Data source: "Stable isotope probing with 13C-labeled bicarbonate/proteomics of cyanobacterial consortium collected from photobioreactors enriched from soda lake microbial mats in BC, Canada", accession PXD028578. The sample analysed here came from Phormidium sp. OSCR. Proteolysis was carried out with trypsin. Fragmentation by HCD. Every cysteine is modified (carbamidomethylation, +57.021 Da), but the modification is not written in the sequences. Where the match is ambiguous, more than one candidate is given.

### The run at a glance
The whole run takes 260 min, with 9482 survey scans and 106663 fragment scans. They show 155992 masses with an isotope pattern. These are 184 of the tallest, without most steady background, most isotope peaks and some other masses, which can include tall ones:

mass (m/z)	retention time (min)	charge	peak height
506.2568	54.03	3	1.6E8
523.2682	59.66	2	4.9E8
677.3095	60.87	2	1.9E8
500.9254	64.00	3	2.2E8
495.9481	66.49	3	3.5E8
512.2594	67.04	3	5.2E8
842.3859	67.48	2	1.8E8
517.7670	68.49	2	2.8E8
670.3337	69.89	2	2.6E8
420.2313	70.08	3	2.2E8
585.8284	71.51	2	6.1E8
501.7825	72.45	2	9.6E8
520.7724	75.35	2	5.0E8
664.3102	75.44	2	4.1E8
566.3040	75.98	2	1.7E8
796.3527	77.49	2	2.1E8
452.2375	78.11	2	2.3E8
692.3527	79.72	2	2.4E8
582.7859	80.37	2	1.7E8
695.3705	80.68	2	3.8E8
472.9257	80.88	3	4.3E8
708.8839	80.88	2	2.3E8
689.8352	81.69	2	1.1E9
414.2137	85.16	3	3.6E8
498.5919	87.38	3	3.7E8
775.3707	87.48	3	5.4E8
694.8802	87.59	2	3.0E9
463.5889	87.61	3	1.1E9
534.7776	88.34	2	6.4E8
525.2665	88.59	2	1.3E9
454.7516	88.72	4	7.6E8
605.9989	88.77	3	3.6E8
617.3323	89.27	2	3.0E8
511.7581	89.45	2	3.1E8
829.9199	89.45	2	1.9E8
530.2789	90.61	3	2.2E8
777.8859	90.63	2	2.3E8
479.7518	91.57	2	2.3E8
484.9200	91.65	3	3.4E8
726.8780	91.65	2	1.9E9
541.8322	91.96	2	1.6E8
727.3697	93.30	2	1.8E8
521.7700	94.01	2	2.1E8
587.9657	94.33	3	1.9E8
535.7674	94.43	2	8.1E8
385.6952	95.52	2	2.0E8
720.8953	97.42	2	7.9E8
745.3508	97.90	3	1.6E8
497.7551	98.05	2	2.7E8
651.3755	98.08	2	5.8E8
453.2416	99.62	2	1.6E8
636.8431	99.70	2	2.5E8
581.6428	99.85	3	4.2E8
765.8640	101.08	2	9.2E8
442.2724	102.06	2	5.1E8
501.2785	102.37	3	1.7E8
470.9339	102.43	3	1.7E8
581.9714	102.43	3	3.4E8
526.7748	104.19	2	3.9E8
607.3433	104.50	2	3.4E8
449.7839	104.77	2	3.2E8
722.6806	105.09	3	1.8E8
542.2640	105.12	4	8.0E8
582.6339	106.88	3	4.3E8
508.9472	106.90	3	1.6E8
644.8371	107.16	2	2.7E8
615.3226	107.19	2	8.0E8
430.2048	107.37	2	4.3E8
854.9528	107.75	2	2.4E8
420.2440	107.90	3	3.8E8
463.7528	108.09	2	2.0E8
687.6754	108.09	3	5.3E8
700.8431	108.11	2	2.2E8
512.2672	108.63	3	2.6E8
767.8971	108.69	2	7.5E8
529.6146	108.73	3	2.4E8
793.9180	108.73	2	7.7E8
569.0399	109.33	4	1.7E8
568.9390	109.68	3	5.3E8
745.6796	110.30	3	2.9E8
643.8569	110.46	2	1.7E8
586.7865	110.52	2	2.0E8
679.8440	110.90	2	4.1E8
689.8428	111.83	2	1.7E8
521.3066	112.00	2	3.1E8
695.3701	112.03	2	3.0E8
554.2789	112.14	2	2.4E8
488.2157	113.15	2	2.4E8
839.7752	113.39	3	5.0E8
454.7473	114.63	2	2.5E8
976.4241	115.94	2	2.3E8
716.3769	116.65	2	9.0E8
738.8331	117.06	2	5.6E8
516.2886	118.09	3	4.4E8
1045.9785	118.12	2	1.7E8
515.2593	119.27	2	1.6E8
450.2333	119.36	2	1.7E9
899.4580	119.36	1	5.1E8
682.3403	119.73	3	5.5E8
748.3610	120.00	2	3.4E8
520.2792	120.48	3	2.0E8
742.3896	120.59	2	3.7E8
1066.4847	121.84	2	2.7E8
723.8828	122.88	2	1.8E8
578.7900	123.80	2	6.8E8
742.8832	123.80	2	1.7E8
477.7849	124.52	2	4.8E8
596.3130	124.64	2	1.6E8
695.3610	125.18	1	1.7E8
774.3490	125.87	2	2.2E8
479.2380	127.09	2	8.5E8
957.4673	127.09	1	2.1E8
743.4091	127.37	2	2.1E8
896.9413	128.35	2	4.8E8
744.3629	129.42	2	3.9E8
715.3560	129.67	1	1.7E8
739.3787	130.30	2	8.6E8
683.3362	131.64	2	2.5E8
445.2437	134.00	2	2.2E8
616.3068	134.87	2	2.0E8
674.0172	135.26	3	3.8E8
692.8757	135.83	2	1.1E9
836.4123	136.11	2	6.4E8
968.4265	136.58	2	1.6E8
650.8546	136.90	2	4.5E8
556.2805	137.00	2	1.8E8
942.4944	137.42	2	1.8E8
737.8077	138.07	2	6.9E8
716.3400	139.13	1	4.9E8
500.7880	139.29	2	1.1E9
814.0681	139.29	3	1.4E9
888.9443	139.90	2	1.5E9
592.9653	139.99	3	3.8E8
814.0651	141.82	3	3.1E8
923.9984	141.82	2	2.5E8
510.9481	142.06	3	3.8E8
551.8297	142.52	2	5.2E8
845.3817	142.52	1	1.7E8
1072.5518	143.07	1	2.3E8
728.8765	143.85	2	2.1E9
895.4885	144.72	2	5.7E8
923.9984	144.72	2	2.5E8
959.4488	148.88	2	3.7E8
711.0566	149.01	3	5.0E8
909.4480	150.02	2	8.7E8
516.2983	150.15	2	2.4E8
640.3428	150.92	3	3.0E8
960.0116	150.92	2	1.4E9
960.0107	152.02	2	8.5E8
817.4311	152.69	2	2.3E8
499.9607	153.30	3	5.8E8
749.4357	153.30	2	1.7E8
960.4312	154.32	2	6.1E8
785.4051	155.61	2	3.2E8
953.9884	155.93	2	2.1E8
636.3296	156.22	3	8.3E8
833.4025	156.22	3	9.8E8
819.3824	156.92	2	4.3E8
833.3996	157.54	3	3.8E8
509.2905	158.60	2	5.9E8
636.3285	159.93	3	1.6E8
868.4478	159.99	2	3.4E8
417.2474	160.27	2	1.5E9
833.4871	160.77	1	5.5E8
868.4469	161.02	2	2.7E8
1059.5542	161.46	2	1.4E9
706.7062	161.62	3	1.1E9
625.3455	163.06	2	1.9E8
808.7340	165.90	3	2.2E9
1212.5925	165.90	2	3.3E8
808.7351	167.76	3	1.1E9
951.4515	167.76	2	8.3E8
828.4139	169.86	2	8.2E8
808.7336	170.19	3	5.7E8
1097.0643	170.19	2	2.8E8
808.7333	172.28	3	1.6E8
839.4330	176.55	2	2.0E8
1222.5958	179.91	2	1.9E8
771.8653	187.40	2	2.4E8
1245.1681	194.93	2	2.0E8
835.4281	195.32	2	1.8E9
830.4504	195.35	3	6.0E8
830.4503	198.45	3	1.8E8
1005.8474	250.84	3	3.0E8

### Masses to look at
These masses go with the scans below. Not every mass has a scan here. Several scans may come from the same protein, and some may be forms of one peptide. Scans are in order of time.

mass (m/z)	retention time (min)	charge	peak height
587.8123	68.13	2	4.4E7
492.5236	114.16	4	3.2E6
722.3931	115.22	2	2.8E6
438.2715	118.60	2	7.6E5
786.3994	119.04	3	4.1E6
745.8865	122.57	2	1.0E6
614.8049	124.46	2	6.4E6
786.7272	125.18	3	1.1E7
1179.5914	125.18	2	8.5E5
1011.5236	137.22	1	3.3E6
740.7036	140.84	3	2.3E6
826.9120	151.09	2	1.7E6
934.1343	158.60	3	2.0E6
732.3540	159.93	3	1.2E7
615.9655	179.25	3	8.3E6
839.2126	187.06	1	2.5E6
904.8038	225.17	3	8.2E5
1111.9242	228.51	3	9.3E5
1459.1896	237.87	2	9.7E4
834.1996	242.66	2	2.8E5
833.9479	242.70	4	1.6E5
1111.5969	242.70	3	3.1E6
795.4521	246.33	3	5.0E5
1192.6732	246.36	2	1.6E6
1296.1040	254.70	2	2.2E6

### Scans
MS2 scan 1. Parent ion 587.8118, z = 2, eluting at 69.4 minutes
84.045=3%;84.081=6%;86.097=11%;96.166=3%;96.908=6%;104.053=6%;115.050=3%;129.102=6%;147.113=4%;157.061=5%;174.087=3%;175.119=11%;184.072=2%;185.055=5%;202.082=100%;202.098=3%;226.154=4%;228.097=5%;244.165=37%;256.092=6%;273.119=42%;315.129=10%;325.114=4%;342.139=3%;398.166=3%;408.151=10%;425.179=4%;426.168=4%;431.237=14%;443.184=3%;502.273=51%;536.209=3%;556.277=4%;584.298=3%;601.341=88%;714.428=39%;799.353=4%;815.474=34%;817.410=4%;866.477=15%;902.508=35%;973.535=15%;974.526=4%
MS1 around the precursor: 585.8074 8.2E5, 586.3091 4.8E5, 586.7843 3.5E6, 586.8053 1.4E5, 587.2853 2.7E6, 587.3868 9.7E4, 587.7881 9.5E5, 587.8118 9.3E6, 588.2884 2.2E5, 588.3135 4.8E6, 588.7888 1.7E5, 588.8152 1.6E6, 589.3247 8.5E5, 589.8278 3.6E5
Suggested sequence: none found

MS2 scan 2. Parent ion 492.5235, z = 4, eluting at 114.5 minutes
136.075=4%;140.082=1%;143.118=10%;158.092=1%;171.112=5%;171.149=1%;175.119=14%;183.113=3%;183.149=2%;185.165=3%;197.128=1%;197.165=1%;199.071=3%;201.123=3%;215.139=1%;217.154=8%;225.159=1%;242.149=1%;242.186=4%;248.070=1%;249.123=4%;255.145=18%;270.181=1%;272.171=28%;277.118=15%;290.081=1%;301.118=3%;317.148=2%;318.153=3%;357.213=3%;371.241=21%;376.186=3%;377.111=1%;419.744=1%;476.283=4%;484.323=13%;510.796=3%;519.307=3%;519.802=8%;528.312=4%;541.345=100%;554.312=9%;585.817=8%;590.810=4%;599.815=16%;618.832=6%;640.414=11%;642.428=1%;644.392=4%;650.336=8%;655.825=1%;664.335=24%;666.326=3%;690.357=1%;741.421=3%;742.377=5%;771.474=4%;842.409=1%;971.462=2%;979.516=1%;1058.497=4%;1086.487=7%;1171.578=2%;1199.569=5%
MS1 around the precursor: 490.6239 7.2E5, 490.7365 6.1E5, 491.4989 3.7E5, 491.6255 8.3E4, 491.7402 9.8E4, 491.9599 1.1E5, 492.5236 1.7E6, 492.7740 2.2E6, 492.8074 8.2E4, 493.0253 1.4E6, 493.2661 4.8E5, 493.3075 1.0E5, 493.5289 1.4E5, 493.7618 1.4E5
Suggested sequence: KLDEVRPISCQ(deam)VGIVPR
Match confidence: firm, 99%
Other candidates: none
Ion assignments: internal-GI-CO 143.118, y1-NH3 158.092, internal-GI 171.112, y1 175.119, internal-IS-H2O 183.113, internal-VP 197.128, internal-IS 201.123, b2-NH3 225.159, b2 242.186, internal-SC 248.070, y2-NH3 255.145, internal-VGI 270.181, y2 272.171, internal-CQ(deam) 290.081, b3 357.213, y3 371.241, internal-SCQ(deam) 377.111, b7++ 419.744, b8++ 476.283, y4 484.323, b9-H2O++ 510.796, b9++ 519.802, y5 541.345, b10-H2O++ 590.810, b10++ 599.815, y6 640.414, b11-NH3++ 655.825, b11++ 664.335, b6 741.421, b13++ 742.377

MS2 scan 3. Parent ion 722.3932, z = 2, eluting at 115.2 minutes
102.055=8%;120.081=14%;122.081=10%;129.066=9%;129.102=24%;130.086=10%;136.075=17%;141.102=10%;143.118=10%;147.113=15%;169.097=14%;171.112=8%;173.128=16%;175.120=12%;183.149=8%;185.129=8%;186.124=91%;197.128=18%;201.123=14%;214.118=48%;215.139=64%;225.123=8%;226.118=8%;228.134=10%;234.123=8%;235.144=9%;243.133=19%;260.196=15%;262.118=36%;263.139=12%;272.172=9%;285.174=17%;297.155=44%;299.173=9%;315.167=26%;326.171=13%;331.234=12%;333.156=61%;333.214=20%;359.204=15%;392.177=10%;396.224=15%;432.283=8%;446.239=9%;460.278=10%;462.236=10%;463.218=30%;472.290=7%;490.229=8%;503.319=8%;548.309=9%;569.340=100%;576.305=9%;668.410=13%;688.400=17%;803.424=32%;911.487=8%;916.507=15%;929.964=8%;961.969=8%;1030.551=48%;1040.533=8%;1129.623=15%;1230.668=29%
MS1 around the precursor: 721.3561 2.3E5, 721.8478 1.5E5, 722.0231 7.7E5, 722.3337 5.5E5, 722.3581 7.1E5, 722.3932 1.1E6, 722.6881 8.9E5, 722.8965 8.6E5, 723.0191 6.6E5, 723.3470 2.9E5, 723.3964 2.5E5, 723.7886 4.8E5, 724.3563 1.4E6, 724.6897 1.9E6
Suggested sequence: NVTVNLDGQAVSVK
Match confidence: firm, 99%
Other candidates: none
Ion assignments: y1-H2O 129.102, y1-NH3 130.086, y1 147.113, a2 186.124, b2 214.118, b3-H2O 297.155, internal-QAV 299.173, b3 315.167, y3 333.214, b4-H2O 396.224, y4 432.283, y5 503.319, y7 688.400, y8 803.424, y9 916.507, y10 1030.551, y11 1129.623, y12 1230.668

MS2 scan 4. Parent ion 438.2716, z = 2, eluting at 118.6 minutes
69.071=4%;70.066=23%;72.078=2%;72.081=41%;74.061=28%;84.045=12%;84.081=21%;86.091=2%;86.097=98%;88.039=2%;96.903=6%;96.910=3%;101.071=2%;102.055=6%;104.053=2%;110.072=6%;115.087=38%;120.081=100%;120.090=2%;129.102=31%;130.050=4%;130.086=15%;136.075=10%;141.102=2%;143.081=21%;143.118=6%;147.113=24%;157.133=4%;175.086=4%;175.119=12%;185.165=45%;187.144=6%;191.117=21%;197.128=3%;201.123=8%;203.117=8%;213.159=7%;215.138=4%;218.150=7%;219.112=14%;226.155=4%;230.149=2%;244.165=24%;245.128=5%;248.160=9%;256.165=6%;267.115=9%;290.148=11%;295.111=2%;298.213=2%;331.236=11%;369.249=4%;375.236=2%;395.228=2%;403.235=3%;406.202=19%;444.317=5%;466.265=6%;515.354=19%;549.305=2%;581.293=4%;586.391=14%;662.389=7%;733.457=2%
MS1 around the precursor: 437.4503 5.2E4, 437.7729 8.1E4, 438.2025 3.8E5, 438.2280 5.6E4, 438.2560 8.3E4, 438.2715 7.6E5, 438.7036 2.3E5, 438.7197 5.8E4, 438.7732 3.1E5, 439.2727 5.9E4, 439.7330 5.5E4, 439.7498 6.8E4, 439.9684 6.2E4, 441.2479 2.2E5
Suggested sequence: AAFAAILAK
Match confidence: firm, 99%
Other candidates: none
Ion assignments: immonium K-NH3 84.081, immonium L/I 86.097, a2 115.087, immonium F 120.081, y1-H2O 129.102, y1-NH3 130.086, b2 143.081, y1 147.113, internal-AF-CO 191.117, y2-NH3 201.123, y2 218.150, internal-AF 219.112, internal-AAI 256.165, b3 290.148, internal-AIL 298.213, y3 331.236, internal-AAIL 369.249, internal-FAAI 403.235, y4 444.317, y5 515.354, y6 586.391, y7 733.457

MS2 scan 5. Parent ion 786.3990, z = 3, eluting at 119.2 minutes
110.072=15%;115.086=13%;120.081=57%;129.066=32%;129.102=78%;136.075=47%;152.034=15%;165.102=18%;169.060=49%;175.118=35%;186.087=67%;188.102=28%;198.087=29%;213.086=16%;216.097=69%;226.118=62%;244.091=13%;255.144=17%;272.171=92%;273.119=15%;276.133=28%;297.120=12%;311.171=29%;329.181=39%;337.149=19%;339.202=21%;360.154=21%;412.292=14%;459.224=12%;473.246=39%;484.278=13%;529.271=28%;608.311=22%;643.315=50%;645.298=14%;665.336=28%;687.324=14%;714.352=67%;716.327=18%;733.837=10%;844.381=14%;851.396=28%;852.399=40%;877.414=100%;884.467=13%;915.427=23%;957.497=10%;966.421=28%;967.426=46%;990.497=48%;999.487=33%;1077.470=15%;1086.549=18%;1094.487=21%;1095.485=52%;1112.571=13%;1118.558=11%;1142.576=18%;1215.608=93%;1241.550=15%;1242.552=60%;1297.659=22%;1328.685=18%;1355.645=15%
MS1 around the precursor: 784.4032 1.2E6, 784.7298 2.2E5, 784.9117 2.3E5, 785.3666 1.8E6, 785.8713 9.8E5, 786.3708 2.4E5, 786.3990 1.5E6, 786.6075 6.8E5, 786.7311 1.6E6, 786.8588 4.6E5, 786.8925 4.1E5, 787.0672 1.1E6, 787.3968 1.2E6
Suggested sequence: GQSSDQQGLKLPQIYANGAEPR
Match confidence: firm, 99%
Other candidates: none
Ion assignments: internal-GA 129.066, immonium Y 136.075, b2-NH3 169.060, y1 175.118, b2 186.087, internal-QS-CO 188.102, internal-QS-H2O 198.087, internal-QS 216.097, internal-PQ 226.118, internal-DQ 244.091, y2-NH3 255.144, y2 272.171, b3 273.119, internal-LPQ 339.202, b4 360.154, internal-GLKL 412.292, y5 529.271, y11++ 608.311, y6 643.315, y7 714.352, y8 877.414, y9 990.497, y20++ 1086.549, y10 1118.558, b11 1142.576, y11 1215.608, y12 1328.685

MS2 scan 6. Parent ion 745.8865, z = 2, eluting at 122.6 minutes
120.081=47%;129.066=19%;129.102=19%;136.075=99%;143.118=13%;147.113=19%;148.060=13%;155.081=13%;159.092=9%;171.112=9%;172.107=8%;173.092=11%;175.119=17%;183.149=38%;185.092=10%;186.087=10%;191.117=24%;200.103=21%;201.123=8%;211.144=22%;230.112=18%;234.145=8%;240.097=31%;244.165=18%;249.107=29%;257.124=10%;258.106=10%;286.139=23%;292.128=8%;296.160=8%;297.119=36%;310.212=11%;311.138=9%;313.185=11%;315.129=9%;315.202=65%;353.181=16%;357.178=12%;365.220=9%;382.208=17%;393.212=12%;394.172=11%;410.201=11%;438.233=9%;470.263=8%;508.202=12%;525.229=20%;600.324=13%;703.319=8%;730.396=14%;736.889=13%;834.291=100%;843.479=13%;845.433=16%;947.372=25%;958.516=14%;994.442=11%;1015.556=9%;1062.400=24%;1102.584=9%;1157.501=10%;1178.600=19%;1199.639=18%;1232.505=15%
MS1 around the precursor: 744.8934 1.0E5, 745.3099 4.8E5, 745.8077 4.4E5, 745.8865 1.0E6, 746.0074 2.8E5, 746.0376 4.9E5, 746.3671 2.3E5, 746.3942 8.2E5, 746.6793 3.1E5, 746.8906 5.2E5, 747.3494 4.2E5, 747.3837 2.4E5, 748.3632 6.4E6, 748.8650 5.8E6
Suggested sequence: GAYPSTAIMNAVPAK
Match confidence: firm, 99%
Other candidates: none
Ion assignments: b2 129.066, y1-H2O 129.102, immonium Y 136.075, y1 147.113, y2-NH3 201.123, internal-PST 286.139, b3 292.128, y3 315.202, internal-PSTA 357.178, internal-NAVP 382.208, internal-PSTAI 470.263, y12++ 600.324, y7 730.396, y8 843.479, y10 1015.556, y11 1102.584, y12 1199.639
Looks chimeric with: QAIGYLNTTGDLPK (2+, m/z 745.89): b2 200.103, y2 244.165, b3 313.185, y8 845.433, y9 958.516, y11 1178.600

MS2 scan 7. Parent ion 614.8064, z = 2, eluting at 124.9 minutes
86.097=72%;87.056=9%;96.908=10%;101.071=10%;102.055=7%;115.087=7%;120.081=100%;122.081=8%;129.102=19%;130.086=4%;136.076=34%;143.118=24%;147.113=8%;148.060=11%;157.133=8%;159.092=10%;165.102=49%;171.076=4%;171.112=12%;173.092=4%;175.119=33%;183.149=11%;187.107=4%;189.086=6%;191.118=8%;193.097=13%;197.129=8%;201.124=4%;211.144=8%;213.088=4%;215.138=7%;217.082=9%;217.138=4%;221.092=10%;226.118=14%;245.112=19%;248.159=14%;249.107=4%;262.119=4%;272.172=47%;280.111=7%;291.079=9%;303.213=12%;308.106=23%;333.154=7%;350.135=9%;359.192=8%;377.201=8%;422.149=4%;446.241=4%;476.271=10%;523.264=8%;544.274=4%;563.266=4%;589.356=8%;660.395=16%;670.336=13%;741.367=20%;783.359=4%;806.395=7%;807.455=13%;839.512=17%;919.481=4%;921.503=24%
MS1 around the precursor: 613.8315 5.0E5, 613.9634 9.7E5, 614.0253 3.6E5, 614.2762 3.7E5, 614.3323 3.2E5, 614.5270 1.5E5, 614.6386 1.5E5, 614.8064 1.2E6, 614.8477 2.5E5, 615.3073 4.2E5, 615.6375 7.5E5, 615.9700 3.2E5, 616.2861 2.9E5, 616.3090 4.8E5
Suggested sequence: FCNFALVETK
Match confidence: firm, 99%
Other candidates: none
Ion assignments: immonium L/I 86.097, immonium N 87.056, immonium E 102.055, immonium F 120.081, y1-H2O 129.102, y1-NH3 130.086, y1 147.113, y2 248.159, a2 280.111, b2 308.106, internal-NFA 333.154, y3-H2O 359.192, y3 377.201, b3 422.149, internal-NFAL 446.241, y4 476.271, y5 589.356, y6 660.395, y7 807.455, y8 921.503

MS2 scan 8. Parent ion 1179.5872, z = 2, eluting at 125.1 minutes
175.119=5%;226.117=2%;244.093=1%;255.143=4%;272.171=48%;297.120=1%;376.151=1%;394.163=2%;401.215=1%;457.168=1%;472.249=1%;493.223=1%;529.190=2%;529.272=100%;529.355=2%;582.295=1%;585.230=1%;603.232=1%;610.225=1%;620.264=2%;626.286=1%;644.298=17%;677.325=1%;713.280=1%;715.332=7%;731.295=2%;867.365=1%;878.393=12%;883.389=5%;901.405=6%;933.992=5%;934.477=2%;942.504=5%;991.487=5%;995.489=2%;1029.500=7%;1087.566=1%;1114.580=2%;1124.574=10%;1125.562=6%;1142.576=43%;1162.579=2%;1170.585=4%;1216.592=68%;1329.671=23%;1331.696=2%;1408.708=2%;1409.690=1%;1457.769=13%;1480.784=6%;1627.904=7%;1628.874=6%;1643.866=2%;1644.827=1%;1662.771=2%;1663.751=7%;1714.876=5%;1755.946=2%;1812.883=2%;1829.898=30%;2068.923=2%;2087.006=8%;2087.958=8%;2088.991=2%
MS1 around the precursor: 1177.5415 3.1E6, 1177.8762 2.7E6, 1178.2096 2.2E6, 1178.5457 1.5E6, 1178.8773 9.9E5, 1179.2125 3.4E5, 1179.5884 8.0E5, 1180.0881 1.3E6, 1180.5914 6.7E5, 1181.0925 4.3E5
Relative to scan 5, this peptide measures about 0.98 Da heavier. The peaks in common include scan 5's b11, y1, y2 and y5. Shifted by that mass: that scan's y6 to 644.298, y7 to 715.332, y8 to 878.393, y9 to 991.487, y11 to 1216.592.
Suggested sequence: GQSSDQQGLKLPQIYAN(deam)GAEPR
Match confidence: firm, 99%
Other candidates: none
Ion assignments: y1 175.119, internal-PQ 226.117, internal-DQ 244.093, y2-NH3 255.143, y2 272.171, y3 401.215, b5-H2O 457.168, y4 472.249, y5 529.272, b6-H2O 585.230, b6 603.232, y6-H2O 626.286, y6 644.298, b7-H2O 713.280, y7 715.332, b7 731.295, y8 878.393, b9-H2O 883.389, b9 901.405, y17-NH3++ 933.992, y17++ 942.504, y9 991.487, b10 1029.500, a11 1114.580, b11-H2O 1124.574, b11-NH3 1125.562, b11 1142.576, precursor-H2O++ 1170.585, y11 1216.592, y12 1329.671, y13 1457.769, b14 1480.784, y15 1627.904, b15 1643.866, b16 1714.876, y16 1755.946, b17-NH3 1812.883, b17 1829.898, b20 2087.006

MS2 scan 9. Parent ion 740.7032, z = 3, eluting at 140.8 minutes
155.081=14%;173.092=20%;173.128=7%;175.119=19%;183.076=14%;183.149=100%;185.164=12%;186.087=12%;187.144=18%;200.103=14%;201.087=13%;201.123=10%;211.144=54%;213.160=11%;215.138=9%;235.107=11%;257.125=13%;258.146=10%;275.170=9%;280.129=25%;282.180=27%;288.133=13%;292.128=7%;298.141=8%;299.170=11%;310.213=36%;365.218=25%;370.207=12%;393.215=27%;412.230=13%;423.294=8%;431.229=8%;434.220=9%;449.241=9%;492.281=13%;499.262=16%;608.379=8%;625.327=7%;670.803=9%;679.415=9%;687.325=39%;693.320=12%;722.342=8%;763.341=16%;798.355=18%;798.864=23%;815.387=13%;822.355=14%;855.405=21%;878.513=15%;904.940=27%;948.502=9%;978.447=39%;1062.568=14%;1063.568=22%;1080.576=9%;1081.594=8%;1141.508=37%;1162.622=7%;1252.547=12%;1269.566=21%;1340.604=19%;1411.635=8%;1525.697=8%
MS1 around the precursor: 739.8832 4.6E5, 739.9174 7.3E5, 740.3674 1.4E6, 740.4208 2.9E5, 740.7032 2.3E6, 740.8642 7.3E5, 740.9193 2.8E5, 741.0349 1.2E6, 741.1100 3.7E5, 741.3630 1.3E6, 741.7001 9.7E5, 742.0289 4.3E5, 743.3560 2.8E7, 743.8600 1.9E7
Suggested sequence: EAPIVLANAAQYYQGMSHQK selected as M+1
Match confidence: firm, 99%
Other candidates: none
Ion assignments: a2 173.092, b2-H2O 183.076, internal-PI-CO 183.149, internal-IV-CO 185.164, internal-AN 186.087, internal-AQ 200.103, b2 201.087, internal-PI 211.144, internal-IV 213.160, internal-ANA 257.125, y2-NH3 258.146, y2 275.170, b3-H2O 280.129, internal-API 282.180, internal-QY 292.128, b3 298.141, internal-LAN 299.170, internal-PIV 310.213, internal-LANA 370.207, b4-H2O 393.215, y3 412.230, internal-PIVL 423.294, b5-H2O 492.281, y4 499.262, internal-PIVLAN 608.379, y11++ 670.803, y6 687.325, y13++ 763.341, y7-NH3 798.355, y14++ 798.864, y7 815.387, y15++ 855.405, y16++ 904.940, y8 978.447, y9 1141.508, y10-NH3 1252.547, y10 1269.566, y11 1340.604, y12 1411.635, y13 1525.697

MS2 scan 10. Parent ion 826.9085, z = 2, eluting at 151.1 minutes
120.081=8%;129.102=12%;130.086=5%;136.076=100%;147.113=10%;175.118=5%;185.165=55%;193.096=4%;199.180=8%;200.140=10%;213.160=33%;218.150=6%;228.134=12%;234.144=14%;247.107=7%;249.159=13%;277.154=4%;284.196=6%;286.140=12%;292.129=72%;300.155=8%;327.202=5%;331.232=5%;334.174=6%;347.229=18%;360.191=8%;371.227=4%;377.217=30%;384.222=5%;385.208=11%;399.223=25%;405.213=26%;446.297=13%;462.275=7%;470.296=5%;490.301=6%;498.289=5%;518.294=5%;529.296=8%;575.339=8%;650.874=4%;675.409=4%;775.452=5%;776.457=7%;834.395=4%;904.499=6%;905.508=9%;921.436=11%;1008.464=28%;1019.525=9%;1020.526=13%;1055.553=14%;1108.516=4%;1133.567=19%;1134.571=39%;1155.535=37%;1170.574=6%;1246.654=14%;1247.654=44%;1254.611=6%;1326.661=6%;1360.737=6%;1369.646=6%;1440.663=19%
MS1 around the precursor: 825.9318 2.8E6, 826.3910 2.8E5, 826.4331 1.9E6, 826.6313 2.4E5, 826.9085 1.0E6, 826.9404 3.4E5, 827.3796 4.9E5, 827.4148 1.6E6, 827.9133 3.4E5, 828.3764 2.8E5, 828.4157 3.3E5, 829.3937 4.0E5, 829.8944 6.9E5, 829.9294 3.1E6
Suggested sequence: VIADVFSSNEEMLAK
Match confidence: good, 90%
Other candidates: none
Ion assignments: immonium F 120.081, y1-H2O 129.102, y1-NH3 130.086, y1 147.113, a2 185.165, y2-H2O 200.140, b2 213.160, y2 218.150, b3 284.196, internal-ADV 286.140, internal-IAD 300.155, y3 331.232, internal-VFS 334.174, a4 371.227, b4 399.223, y4 462.275, a5 470.296, b5 498.289, y7 834.395, y8 921.436, y9 1008.464, y10 1155.535, y11 1254.611, y12 1369.646, y13 1440.663

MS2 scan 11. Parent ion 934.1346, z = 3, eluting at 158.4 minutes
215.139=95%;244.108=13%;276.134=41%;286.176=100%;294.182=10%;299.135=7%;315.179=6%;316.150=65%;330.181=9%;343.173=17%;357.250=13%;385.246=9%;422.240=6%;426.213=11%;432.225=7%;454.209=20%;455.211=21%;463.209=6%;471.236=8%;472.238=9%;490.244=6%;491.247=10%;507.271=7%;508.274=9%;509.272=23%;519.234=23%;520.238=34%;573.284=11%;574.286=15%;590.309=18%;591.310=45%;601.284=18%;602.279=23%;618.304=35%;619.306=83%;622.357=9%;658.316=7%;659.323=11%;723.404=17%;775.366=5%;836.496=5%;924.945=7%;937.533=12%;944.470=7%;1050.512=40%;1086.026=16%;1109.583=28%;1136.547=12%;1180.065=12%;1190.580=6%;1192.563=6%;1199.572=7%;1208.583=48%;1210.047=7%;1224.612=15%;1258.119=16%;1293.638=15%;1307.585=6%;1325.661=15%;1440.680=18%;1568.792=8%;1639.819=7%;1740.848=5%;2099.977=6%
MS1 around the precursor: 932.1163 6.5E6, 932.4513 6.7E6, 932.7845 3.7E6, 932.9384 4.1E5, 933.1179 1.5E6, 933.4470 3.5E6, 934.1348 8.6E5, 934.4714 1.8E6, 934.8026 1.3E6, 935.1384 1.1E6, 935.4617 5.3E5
Suggested sequence: TLAVGSTAPDFTAKDTN(deam)GDTITLSQFK
Match confidence: firm, 99%
Other candidates: none
Ion assignments: b2 215.139, internal-QF 276.134, b3 286.176, y2 294.182, a4 357.250, b4 385.246, y3 422.240, y4 509.272, y5 622.357, y6 723.404, y7 836.496, y8 937.533, y17++ 944.470, y19++ 1050.512, y20++ 1086.026, y10 1109.583, y21++ 1136.547, y22++ 1180.065, y23-H2O++ 1199.572, y23++ 1208.583, y11 1224.612, y24++ 1258.119, y25++ 1293.638, y12 1325.661, y13 1440.680, y14 1568.792, y15 1639.819, y16 1740.848

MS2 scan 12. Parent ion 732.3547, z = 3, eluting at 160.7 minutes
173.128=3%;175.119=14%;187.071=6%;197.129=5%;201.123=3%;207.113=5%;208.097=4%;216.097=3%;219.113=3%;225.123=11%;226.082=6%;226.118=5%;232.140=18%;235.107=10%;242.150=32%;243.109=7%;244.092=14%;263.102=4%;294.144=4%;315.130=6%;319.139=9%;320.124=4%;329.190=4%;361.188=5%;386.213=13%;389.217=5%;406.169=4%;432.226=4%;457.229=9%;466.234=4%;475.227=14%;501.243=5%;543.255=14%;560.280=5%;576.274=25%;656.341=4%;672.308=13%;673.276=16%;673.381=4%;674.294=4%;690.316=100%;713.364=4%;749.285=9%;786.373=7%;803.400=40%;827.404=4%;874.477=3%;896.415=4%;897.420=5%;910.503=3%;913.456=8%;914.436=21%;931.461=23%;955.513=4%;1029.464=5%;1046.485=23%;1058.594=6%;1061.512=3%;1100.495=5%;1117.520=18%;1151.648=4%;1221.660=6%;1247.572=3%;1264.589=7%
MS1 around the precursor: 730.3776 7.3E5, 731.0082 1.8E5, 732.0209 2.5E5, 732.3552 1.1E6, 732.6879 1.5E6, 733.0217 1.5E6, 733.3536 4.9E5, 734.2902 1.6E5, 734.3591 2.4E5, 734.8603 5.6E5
Suggested sequence: none found

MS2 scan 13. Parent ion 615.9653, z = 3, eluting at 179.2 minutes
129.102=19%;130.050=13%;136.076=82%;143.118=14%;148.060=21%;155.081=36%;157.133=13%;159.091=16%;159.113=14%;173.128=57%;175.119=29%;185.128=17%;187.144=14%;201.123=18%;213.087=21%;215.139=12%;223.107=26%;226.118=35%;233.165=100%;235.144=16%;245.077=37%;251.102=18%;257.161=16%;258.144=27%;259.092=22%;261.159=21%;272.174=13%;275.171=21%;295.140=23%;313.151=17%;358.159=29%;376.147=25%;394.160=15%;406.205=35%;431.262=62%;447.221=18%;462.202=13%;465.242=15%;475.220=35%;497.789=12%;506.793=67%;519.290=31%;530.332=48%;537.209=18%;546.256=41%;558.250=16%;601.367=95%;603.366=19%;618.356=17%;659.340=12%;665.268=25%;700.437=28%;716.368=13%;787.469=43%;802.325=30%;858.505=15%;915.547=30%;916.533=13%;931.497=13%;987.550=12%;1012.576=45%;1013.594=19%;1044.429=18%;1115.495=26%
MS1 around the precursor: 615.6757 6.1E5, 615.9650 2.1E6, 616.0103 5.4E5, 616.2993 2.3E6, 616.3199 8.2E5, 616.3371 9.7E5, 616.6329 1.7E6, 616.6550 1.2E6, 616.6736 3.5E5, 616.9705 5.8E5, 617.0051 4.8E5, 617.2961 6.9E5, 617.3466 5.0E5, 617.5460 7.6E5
Suggested sequence: none found
Seems to contain ions of: ETYVALGTPGASVAVGVQK (3+, m/z 616.34): y2 275.171, b3 394.160, y4 431.262, y5 530.332, y6 601.367, y7 700.437, y8 787.469, y9 858.505, y11 1012.576

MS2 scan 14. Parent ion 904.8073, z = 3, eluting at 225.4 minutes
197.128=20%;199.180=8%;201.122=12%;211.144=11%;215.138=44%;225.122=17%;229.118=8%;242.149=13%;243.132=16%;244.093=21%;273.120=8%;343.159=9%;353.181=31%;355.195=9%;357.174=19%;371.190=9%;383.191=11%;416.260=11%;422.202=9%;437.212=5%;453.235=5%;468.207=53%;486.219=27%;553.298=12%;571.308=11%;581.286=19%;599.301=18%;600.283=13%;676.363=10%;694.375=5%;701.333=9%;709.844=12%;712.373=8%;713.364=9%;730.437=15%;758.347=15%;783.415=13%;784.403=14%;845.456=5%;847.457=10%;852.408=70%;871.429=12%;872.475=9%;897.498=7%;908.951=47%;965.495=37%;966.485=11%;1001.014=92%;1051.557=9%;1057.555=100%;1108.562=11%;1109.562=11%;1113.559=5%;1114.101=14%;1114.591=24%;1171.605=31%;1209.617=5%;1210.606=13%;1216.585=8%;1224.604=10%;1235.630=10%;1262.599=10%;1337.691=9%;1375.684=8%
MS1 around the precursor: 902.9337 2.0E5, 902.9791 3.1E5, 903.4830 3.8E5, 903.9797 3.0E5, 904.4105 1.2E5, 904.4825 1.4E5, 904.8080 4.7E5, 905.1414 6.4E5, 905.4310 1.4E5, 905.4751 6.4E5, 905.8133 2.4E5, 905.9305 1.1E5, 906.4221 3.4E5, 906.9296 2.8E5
Suggested sequence: ELQDIIAILGLDELSEDDRQTVAR
Match confidence: good, 90%
Other candidates: none
Ion assignments: internal-LS 201.122, a2 215.138, b2-H2O 225.122, internal-DI 229.118, internal-LQ 242.149, b2 243.132, internal-QD 244.093, b3-H2O 353.181, internal-LQD 357.174, b3 371.190, b4-H2O 468.207, b4 486.219, a5 571.308, b5-H2O 581.286, b5 599.301, b6-H2O 694.375, y12-NH3++ 701.333, y12++ 709.844, y6 730.437, y13-H2O++ 758.347, b7 783.415, y7 845.456, y15++ 852.408, y16++ 908.951, y17++ 965.495, y18++ 1001.014, y19++ 1057.555, y20++ 1114.101, y21++ 1171.605, y22++ 1235.630

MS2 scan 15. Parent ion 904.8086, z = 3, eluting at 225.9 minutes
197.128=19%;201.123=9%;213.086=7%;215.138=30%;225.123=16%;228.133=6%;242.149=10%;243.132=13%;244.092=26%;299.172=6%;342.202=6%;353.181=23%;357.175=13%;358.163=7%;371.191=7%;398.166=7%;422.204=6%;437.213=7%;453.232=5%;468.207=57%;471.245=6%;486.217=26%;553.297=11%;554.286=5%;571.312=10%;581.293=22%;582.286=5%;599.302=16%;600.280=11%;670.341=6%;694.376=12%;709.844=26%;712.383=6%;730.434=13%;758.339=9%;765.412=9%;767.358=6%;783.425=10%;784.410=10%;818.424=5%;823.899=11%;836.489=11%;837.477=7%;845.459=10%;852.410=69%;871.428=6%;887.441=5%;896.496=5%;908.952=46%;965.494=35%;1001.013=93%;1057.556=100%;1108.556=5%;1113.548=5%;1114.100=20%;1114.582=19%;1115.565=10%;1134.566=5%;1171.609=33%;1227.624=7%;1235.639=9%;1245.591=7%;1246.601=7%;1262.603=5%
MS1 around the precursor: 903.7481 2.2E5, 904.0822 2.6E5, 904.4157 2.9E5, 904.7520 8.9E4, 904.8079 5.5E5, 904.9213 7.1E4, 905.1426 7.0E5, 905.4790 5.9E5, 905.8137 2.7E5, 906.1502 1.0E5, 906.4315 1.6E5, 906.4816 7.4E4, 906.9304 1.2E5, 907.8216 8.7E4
Same precursor as scan 14. Recurring here: scan 14's y15++, y16++, y17++, y18++, y19++, y20++, y21++ and y22++.
Suggested sequence: ELQDIIAILGLDELSEDDRQTVAR
Match confidence: firm, 99%
Other candidates: none
Ion assignments: internal-LS 201.123, a2 215.138, b2-H2O 225.123, internal-LQ 242.149, b2 243.132, internal-QD 244.092, internal-DII 342.202, b3-H2O 353.181, internal-LQD 357.175, b3 371.191, b4-H2O 468.207, internal-LDEL 471.245, b4 486.217, b5-H2O 581.293, b5 599.302, b6-H2O 694.376, y12++ 709.844, b6 712.383, y6 730.434, b7-H2O 765.412, y13++ 767.358, b7 783.425, y14++ 823.899, y7 845.459, y15++ 852.410, y16++ 908.952, y17++ 965.494, y18++ 1001.013, y19++ 1057.556, y20++ 1114.100, y21++ 1171.609, y22++ 1235.639

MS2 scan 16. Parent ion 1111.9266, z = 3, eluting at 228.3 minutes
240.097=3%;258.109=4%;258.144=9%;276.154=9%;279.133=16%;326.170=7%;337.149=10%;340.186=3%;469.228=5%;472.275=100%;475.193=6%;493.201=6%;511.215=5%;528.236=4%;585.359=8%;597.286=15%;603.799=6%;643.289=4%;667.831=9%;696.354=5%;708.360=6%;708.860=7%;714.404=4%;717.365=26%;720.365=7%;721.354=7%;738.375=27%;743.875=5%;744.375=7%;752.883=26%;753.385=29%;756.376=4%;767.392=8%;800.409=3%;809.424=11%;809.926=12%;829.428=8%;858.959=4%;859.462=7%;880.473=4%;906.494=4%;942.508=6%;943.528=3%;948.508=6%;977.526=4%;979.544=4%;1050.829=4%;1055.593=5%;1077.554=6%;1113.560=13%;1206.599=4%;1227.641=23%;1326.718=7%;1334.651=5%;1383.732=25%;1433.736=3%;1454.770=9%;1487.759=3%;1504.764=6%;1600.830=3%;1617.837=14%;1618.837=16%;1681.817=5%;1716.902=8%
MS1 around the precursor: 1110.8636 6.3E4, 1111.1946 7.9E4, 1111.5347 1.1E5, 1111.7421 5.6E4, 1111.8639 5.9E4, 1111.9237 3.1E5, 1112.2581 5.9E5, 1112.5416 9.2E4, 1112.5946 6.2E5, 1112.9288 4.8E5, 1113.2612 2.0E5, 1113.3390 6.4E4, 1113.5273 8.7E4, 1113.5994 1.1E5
Suggested sequence: QPQSSPLPLEEQVAIVYAGVN(deam)GLLDEIPVEK
Match confidence: good, 85%
Other candidates: none
Ion assignments: internal-EQ-H2O 240.097, internal-EQ 258.109, y2-H2O 258.144, y2 276.154, internal-PVE 326.170, b3-NH3 337.149, internal-PLE 340.186, internal-PLEE 469.228, y4 472.275, b5-NH3 511.215, b5 528.236, y5 585.359, internal-PLEEQ 597.286, internal-PLEEQV 696.354, y6 714.404, b7-H2O 720.365, b7-NH3 721.354, b7 738.375, y15-H2O++ 800.409, y15++ 809.424, y15++ 13C 809.926, y7 829.428, y16++ 858.959, y16++ 13C 859.462, y17-H2O++ 906.494, y8 942.508, b9 948.508, y9 1055.593, b10 1077.554, b11 1206.599, y11 1227.641, y12 1326.718, b12 1334.651, y13 1383.732, b13 1433.736, y14 1454.770, b14-NH3 1487.759, b14 1504.764, b15-NH3 1600.830, b15 1617.837, b15 13C 1618.837, b16 1716.902

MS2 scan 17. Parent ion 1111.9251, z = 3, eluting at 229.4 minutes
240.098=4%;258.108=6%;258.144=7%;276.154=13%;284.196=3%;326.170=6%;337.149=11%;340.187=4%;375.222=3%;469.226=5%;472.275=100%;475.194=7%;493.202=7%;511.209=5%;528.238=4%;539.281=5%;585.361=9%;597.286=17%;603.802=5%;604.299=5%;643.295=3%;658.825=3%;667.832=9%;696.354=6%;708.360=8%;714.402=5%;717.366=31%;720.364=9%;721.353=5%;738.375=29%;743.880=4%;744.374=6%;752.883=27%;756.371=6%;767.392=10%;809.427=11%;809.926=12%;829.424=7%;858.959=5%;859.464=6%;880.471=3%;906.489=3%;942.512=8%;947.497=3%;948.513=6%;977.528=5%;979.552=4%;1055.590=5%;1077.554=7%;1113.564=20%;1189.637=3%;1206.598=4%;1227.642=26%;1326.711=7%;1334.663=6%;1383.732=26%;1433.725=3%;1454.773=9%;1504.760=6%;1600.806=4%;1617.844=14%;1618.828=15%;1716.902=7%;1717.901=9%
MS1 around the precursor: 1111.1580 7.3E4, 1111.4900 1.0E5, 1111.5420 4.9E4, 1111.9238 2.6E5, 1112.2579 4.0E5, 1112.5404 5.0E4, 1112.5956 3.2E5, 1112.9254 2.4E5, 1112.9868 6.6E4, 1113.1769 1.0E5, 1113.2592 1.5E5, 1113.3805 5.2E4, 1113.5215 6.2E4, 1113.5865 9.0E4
The same precursor as scan 16. Shared peaks include scan 16's y8, y9, y11, y12, y13, y14, y15++ and y16++.
Suggested sequence: QPQSSPLPLEEQVAIVYAGVN(deam)GLLDEIPVEK
Match confidence: good, 95%
Other candidates: none
Ion assignments: internal-EQ-H2O 240.098, internal-EQ 258.108, y2-H2O 258.144, y2 276.154, internal-VAI 284.196, internal-PVE 326.170, b3-NH3 337.149, internal-PLE 340.187, y3 375.222, internal-PLEE 469.226, y4 472.275, b5-NH3 511.209, b5 528.238, y5 585.361, internal-PLEEQ 597.286, internal-PLEEQV 696.354, y6 714.402, b7-H2O 720.364, b7-NH3 721.353, b7 738.375, y15++ 809.427, y15++ 13C 809.926, y7 829.424, y16++ 858.959, y16++ 13C 859.464, y17-H2O++ 906.489, y8 942.512, b9 948.513, y9 1055.590, b10 1077.554, b11 1206.598, y11 1227.642, y12 1326.711, b12 1334.663, y13 1383.732, b13 1433.725, y14 1454.773, b14 1504.760, b15-NH3 1600.806, b15 1617.844, b16 1716.902, b16 13C 1717.901

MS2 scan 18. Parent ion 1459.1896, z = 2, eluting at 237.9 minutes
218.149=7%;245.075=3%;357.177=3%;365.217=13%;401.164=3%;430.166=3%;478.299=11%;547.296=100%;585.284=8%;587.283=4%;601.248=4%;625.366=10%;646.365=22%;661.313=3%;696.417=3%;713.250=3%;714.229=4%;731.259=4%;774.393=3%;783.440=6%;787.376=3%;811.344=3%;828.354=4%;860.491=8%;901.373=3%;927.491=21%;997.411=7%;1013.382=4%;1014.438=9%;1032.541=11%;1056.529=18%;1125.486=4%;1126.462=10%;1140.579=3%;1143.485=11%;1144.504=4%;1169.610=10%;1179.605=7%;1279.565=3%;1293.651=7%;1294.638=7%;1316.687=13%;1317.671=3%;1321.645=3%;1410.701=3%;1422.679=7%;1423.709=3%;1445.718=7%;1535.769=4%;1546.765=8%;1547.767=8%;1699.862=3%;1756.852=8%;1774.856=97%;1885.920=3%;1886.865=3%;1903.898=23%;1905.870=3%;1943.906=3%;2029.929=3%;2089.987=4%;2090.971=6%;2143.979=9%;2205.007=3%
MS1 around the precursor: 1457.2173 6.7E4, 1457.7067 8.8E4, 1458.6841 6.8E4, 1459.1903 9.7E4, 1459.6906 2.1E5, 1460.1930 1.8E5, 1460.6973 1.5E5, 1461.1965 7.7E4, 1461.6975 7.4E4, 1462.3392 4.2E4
Suggested sequence: IAVEGDENWEPMTEFLEGSSAFLFAK
Match confidence: firm, 99%
Other candidates: none
Ion assignments: y2 218.149, internal-DE 245.075, internal-AVEG 357.177, y3 365.217, internal-VEGD 401.164, internal-ENW 430.166, y4 478.299, b6 585.284, y5 625.366, y7 783.440, b8-NH3 811.344, b8 828.354, y9 927.491, b9-NH3 997.411, b9 1014.438, y10 1056.529, b10-H2O 1125.486, b10-NH3 1126.462, b10 1143.485, y11 1169.610, y12 1316.687, y13 1445.718, y14 1546.765, y14 13C 1547.767, y16-H2O 1756.852, y16 1774.856, y17-H2O 1885.920, y17-NH3 1886.865, y17 1903.898, y18 2089.987

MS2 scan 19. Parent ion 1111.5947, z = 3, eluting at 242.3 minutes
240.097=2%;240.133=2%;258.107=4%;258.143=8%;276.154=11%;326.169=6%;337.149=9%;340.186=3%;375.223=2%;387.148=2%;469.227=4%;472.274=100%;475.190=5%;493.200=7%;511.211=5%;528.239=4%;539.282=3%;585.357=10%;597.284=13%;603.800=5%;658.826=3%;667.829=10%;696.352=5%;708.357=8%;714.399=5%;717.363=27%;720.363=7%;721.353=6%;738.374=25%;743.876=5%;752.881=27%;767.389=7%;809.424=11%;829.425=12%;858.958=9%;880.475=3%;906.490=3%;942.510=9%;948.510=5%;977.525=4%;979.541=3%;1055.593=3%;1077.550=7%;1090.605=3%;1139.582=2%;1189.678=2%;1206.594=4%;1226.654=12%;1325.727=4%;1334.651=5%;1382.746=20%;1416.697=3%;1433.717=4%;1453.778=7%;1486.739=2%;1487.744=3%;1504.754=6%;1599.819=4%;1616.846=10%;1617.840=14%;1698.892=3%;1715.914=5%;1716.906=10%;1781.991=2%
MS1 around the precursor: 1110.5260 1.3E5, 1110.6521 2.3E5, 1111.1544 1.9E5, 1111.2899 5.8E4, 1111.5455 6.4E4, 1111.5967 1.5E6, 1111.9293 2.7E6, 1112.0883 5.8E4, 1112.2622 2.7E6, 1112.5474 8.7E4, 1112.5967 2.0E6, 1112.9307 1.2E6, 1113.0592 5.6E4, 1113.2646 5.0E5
Relative to scan 17, this peptide measures about 0.99 Da lighter. The peaks in common include scan 17's y2, y3, y4, y5, y6, y7, y8 and y9. Moved by the same mass: scan 17's y11 to 1226.654, y12 to 1325.727, y13 to 1382.746, y14 to 1453.778.
Suggested sequence: QPQSSPLPLEEQVAIVYAGVNGLLDEIPVEK
Match confidence: firm, 98%
Other candidates: none
Ion assignments: internal-EQ-H2O 240.097, internal-EQ 258.107, y2-H2O 258.143, y2 276.154, internal-PVE 326.169, b3-NH3 337.149, internal-PLE 340.186, y3 375.223, internal-EEQ 387.148, internal-PLEE 469.227, y4 472.274, b5-NH3 511.211, b5 528.239, y5 585.357, internal-PLEEQ 597.284, internal-PLEEQV 696.352, y6 714.399, b7-H2O 720.363, b7-NH3 721.353, b7 738.374, y7 829.425, y17-NH3++ 906.490, y8 942.510, b9 948.510, y9 1055.593, b10 1077.550, b11 1206.594, y11 1226.654, y12 1325.727, b12 1334.651, y13 1382.746, b13-NH3 1416.697, b13 1433.717, y14 1453.778, b14-H2O 1486.739, b14-H2O 13C 1487.744, b14 1504.754, b15-H2O 1599.819, y15 1616.846, b15 1617.840, b16-H2O 1698.892, y16 1715.914, b16 1716.906

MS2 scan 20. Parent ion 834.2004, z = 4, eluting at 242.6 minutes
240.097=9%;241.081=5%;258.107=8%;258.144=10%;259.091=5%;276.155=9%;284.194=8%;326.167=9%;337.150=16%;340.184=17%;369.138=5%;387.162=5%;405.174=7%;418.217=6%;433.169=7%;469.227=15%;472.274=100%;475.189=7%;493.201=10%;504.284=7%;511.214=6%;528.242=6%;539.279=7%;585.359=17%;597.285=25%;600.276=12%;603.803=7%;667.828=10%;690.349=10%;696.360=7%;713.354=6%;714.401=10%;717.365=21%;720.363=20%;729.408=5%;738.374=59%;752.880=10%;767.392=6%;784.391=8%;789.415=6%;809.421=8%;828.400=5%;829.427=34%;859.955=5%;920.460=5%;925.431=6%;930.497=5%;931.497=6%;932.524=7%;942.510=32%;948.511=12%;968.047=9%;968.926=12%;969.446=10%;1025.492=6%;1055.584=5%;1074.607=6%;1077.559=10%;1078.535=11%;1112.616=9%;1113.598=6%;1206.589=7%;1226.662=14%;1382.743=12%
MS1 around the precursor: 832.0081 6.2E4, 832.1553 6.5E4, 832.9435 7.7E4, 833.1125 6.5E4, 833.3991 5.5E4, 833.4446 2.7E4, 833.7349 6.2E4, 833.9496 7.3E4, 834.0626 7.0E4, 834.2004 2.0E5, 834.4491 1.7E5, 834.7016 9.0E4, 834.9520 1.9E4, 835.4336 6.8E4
Suggested sequence: QPQSSPLPLEEQVAIVYAGVNGLLDEIPVEK selected as M+1
Match confidence: firm, 98%
Other candidates: none
Ion assignments: internal-EQ-H2O 240.097, internal-EE-H2O 241.081, internal-EQ 258.107, y2-H2O 258.144, internal-EE 259.091, y2 276.155, internal-VAI 284.194, internal-PVE 326.167, b3-NH3 337.150, internal-PLE 340.184, internal-PLEE 469.227, y4 472.274, b5-NH3 511.214, b5 528.242, y5 585.359, internal-PLEEQ 597.285, y6 714.401, b7-H2O 720.363, b7 738.374, y7 829.427, b9-H2O 930.497, b9-H2O 13C 931.497, y8 942.510, b9 948.511, y9 1055.584, b10 1077.559, y10 1112.616, b11 1206.589, y11 1226.662, y13 1382.743

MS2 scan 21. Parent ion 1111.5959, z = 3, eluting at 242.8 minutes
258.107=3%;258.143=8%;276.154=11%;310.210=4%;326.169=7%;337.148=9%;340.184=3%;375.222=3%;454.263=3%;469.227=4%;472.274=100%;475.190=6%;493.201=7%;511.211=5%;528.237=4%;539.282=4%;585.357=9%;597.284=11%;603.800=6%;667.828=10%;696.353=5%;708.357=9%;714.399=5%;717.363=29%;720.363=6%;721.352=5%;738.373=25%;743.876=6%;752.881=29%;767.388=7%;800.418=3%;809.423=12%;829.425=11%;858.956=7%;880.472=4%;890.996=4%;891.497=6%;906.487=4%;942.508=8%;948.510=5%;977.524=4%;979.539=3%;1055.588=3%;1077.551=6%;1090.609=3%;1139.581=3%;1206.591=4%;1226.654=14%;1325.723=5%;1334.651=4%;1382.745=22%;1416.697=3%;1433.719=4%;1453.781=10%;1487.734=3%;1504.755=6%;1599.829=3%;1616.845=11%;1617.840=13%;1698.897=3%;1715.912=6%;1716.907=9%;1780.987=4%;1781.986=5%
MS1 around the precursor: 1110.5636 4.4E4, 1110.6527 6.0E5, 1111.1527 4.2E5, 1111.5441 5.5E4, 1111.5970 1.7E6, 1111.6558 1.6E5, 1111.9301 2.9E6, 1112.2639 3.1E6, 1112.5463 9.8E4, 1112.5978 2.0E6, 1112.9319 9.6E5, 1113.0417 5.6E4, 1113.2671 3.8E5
Same precursor as scan 19. The peaks in common include that scan's y8, y9, y11, y12, y13, y14, y15 and y16.
Suggested sequence: QPQSSPLPLEEQVAIVYAGVNGLLDEIPVEK
Match confidence: good, 95%
Other candidates: none
Ion assignments: internal-EQ 258.107, y2-H2O 258.143, y2 276.154, internal-IPV 310.210, internal-PVE 326.169, b3-NH3 337.148, internal-PLE 340.184, y3 375.222, y4-H2O 454.263, internal-PLEE 469.227, y4 472.274, b5-NH3 511.211, b5 528.237, y5 585.357, internal-PLEEQ 597.284, internal-PLEEQV 696.353, y6 714.399, b7-H2O 720.363, b7-NH3 721.352, b7 738.373, y15-NH3++ 800.418, y7 829.425, y17-NH3++ 906.487, y8 942.508, b9 948.510, y9 1055.588, b10 1077.551, b11 1206.591, y11 1226.654, y12 1325.723, b12 1334.651, y13 1382.745, b13-NH3 1416.697, b13 1433.719, y14 1453.781, b14-NH3 1487.734, b14 1504.755, b15-H2O 1599.829, y15 1616.845, b15 1617.840, b16-H2O 1698.897, y16 1715.912, b16 1716.907

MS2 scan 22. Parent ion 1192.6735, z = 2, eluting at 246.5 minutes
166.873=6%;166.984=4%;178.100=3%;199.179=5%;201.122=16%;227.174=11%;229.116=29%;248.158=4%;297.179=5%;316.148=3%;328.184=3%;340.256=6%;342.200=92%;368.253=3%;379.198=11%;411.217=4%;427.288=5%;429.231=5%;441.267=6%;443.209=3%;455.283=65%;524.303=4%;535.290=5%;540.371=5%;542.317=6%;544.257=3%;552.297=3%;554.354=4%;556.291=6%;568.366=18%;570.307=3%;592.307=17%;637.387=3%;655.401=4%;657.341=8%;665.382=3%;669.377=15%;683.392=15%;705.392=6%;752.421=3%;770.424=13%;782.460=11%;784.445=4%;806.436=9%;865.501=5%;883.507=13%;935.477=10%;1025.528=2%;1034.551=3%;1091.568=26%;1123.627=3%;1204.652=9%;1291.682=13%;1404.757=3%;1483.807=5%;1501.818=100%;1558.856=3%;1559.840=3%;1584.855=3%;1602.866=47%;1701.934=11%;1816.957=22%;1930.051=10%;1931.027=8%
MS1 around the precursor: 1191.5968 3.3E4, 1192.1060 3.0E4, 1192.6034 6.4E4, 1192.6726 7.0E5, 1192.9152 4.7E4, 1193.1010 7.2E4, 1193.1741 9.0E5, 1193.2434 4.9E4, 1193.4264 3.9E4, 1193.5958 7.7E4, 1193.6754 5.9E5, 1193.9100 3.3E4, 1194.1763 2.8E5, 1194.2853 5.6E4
Suggested sequence: DILLLDVTPLSLGVETLGGVMTK
Match confidence: firm, 99%
Other candidates: none
Ion assignments: internal-IL-CO 199.179, a2 201.122, internal-IL 227.174, b2 229.116, y2 248.158, internal-DVT 316.148, internal-LDV 328.184, internal-ILL 340.256, b3 342.200, y3 379.198, a4 427.288, internal-LDVT 429.231, internal-LLDV 441.267, b4 455.283, y5 535.290, a5 540.371, b5 568.366, y6 592.307, a6 655.401, b6-H2O 665.382, b6 683.392, y7 705.392, b7 782.460, y8 806.436, b8-H2O 865.501, b8 883.507, y9 935.477, y10 1034.551, y11 1091.568, y12 1204.652, y13 1291.682, y14 1404.757, y15-H2O 1483.807, y15 1501.818, y16-H2O 1584.855, y16 1602.866, y17 1701.934, y18 1816.957, y19 1930.051

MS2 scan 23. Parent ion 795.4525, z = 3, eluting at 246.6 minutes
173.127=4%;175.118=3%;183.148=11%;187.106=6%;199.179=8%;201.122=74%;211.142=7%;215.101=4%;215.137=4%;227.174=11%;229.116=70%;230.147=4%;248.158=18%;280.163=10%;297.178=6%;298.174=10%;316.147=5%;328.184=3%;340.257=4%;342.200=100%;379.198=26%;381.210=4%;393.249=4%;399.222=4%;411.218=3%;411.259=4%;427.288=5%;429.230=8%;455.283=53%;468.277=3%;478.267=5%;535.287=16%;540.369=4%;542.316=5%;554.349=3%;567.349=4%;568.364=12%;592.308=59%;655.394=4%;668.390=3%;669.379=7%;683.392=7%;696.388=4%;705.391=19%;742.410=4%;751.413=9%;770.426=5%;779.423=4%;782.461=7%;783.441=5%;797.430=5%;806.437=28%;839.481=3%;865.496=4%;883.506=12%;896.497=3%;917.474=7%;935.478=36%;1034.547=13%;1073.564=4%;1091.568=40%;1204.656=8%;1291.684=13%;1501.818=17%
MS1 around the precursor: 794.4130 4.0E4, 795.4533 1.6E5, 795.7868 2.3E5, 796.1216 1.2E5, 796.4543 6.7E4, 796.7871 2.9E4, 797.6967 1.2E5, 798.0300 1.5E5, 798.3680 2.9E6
The same neutral mass as scan 22, in a different charge state and at about the same time. The peaks in common include scan 22's y7, y8, y9, y10, y11, y12, y13 and y15.
Suggested sequence: DILLLDVTPLSLGVETLGGVMTK
Match confidence: firm, 99%
Other candidates: none
Ion assignments: internal-PL-CO 183.148, internal-DV-CO 187.106, internal-IL-CO 199.179, a2 201.122, internal-PL 211.142, internal-DV 215.101, internal-TL 215.137, internal-IL 227.174, b2 229.116, y2-H2O 230.147, y2 248.158, internal-VTP-H2O 280.163, internal-VTP 298.174, internal-DVT 316.147, internal-LDV 328.184, internal-ILL 340.257, b3 342.200, y3 379.198, internal-TPLS 399.222, internal-VTPL 411.259, a4 427.288, internal-LDVT 429.230, b4 455.283, internal-PLSLG 468.277, y4 478.267, y5 535.287, a5 540.369, internal-PLSLGV 567.349, b5 568.364, y6 592.308, a6 655.394, b6 683.392, y7 705.391, y15-H2O++ 742.410, y15++ 751.413, b7 782.461, y8 806.437, b8-H2O 865.496, b8 883.506, y9-H2O 917.474, y9 935.478, y10 1034.547, y11-H2O 1073.564, y11 1091.568, y12 1204.656, y13 1291.684, y15 1501.818

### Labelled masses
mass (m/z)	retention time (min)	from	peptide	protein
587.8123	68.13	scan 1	unlabelled	-
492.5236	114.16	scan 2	KLDEVRPISCQ(deam)VGIVPR	-
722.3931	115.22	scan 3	NVTVNLDGQAVSVK	-
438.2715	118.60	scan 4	AAFAAILAK	-
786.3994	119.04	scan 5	GQSSDQQGLKLPQIYANGAEPR	-
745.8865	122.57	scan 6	GAYPSTAIMNAVPAK	-
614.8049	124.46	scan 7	FCNFALVETK	nirA
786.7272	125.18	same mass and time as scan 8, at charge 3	GQSSDQQGLKLPQIYAN(deam)GAEPR	-
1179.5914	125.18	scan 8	GQSSDQQGLKLPQIYAN(deam)GAEPR	-
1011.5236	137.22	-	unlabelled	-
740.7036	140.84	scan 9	EAPIVLANAAQYYQGMSHQK selected as M+1	-
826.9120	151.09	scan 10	VIADVFSSNEEMLAK	-
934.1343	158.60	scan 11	TLAVGSTAPDFTAKDTN(deam)GDTITLSQFK	-
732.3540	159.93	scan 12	unlabelled	-
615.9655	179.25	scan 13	unlabelled	-
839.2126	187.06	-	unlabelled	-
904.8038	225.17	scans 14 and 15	ELQDIIAILGLDELSEDDRQTVAR	-
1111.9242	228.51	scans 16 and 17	QPQSSPLPLEEQVAIVYAGVN(deam)GLLDEIPVEK	-
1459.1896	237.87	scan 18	IAVEGDENWEPMTEFLEGSSAFLFAK	-
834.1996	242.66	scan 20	QPQSSPLPLEEQVAIVYAGVNGLLDEIPVEK selected as M+1	-
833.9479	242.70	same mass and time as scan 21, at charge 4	QPQSSPLPLEEQVAIVYAGVNGLLDEIPVEK	-
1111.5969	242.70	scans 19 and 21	QPQSSPLPLEEQVAIVYAGVNGLLDEIPVEK	-
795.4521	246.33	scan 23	DILLLDVTPLSLGVETLGGVMTK	-
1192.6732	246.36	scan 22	DILLLDVTPLSLGVETLGGVMTK	-
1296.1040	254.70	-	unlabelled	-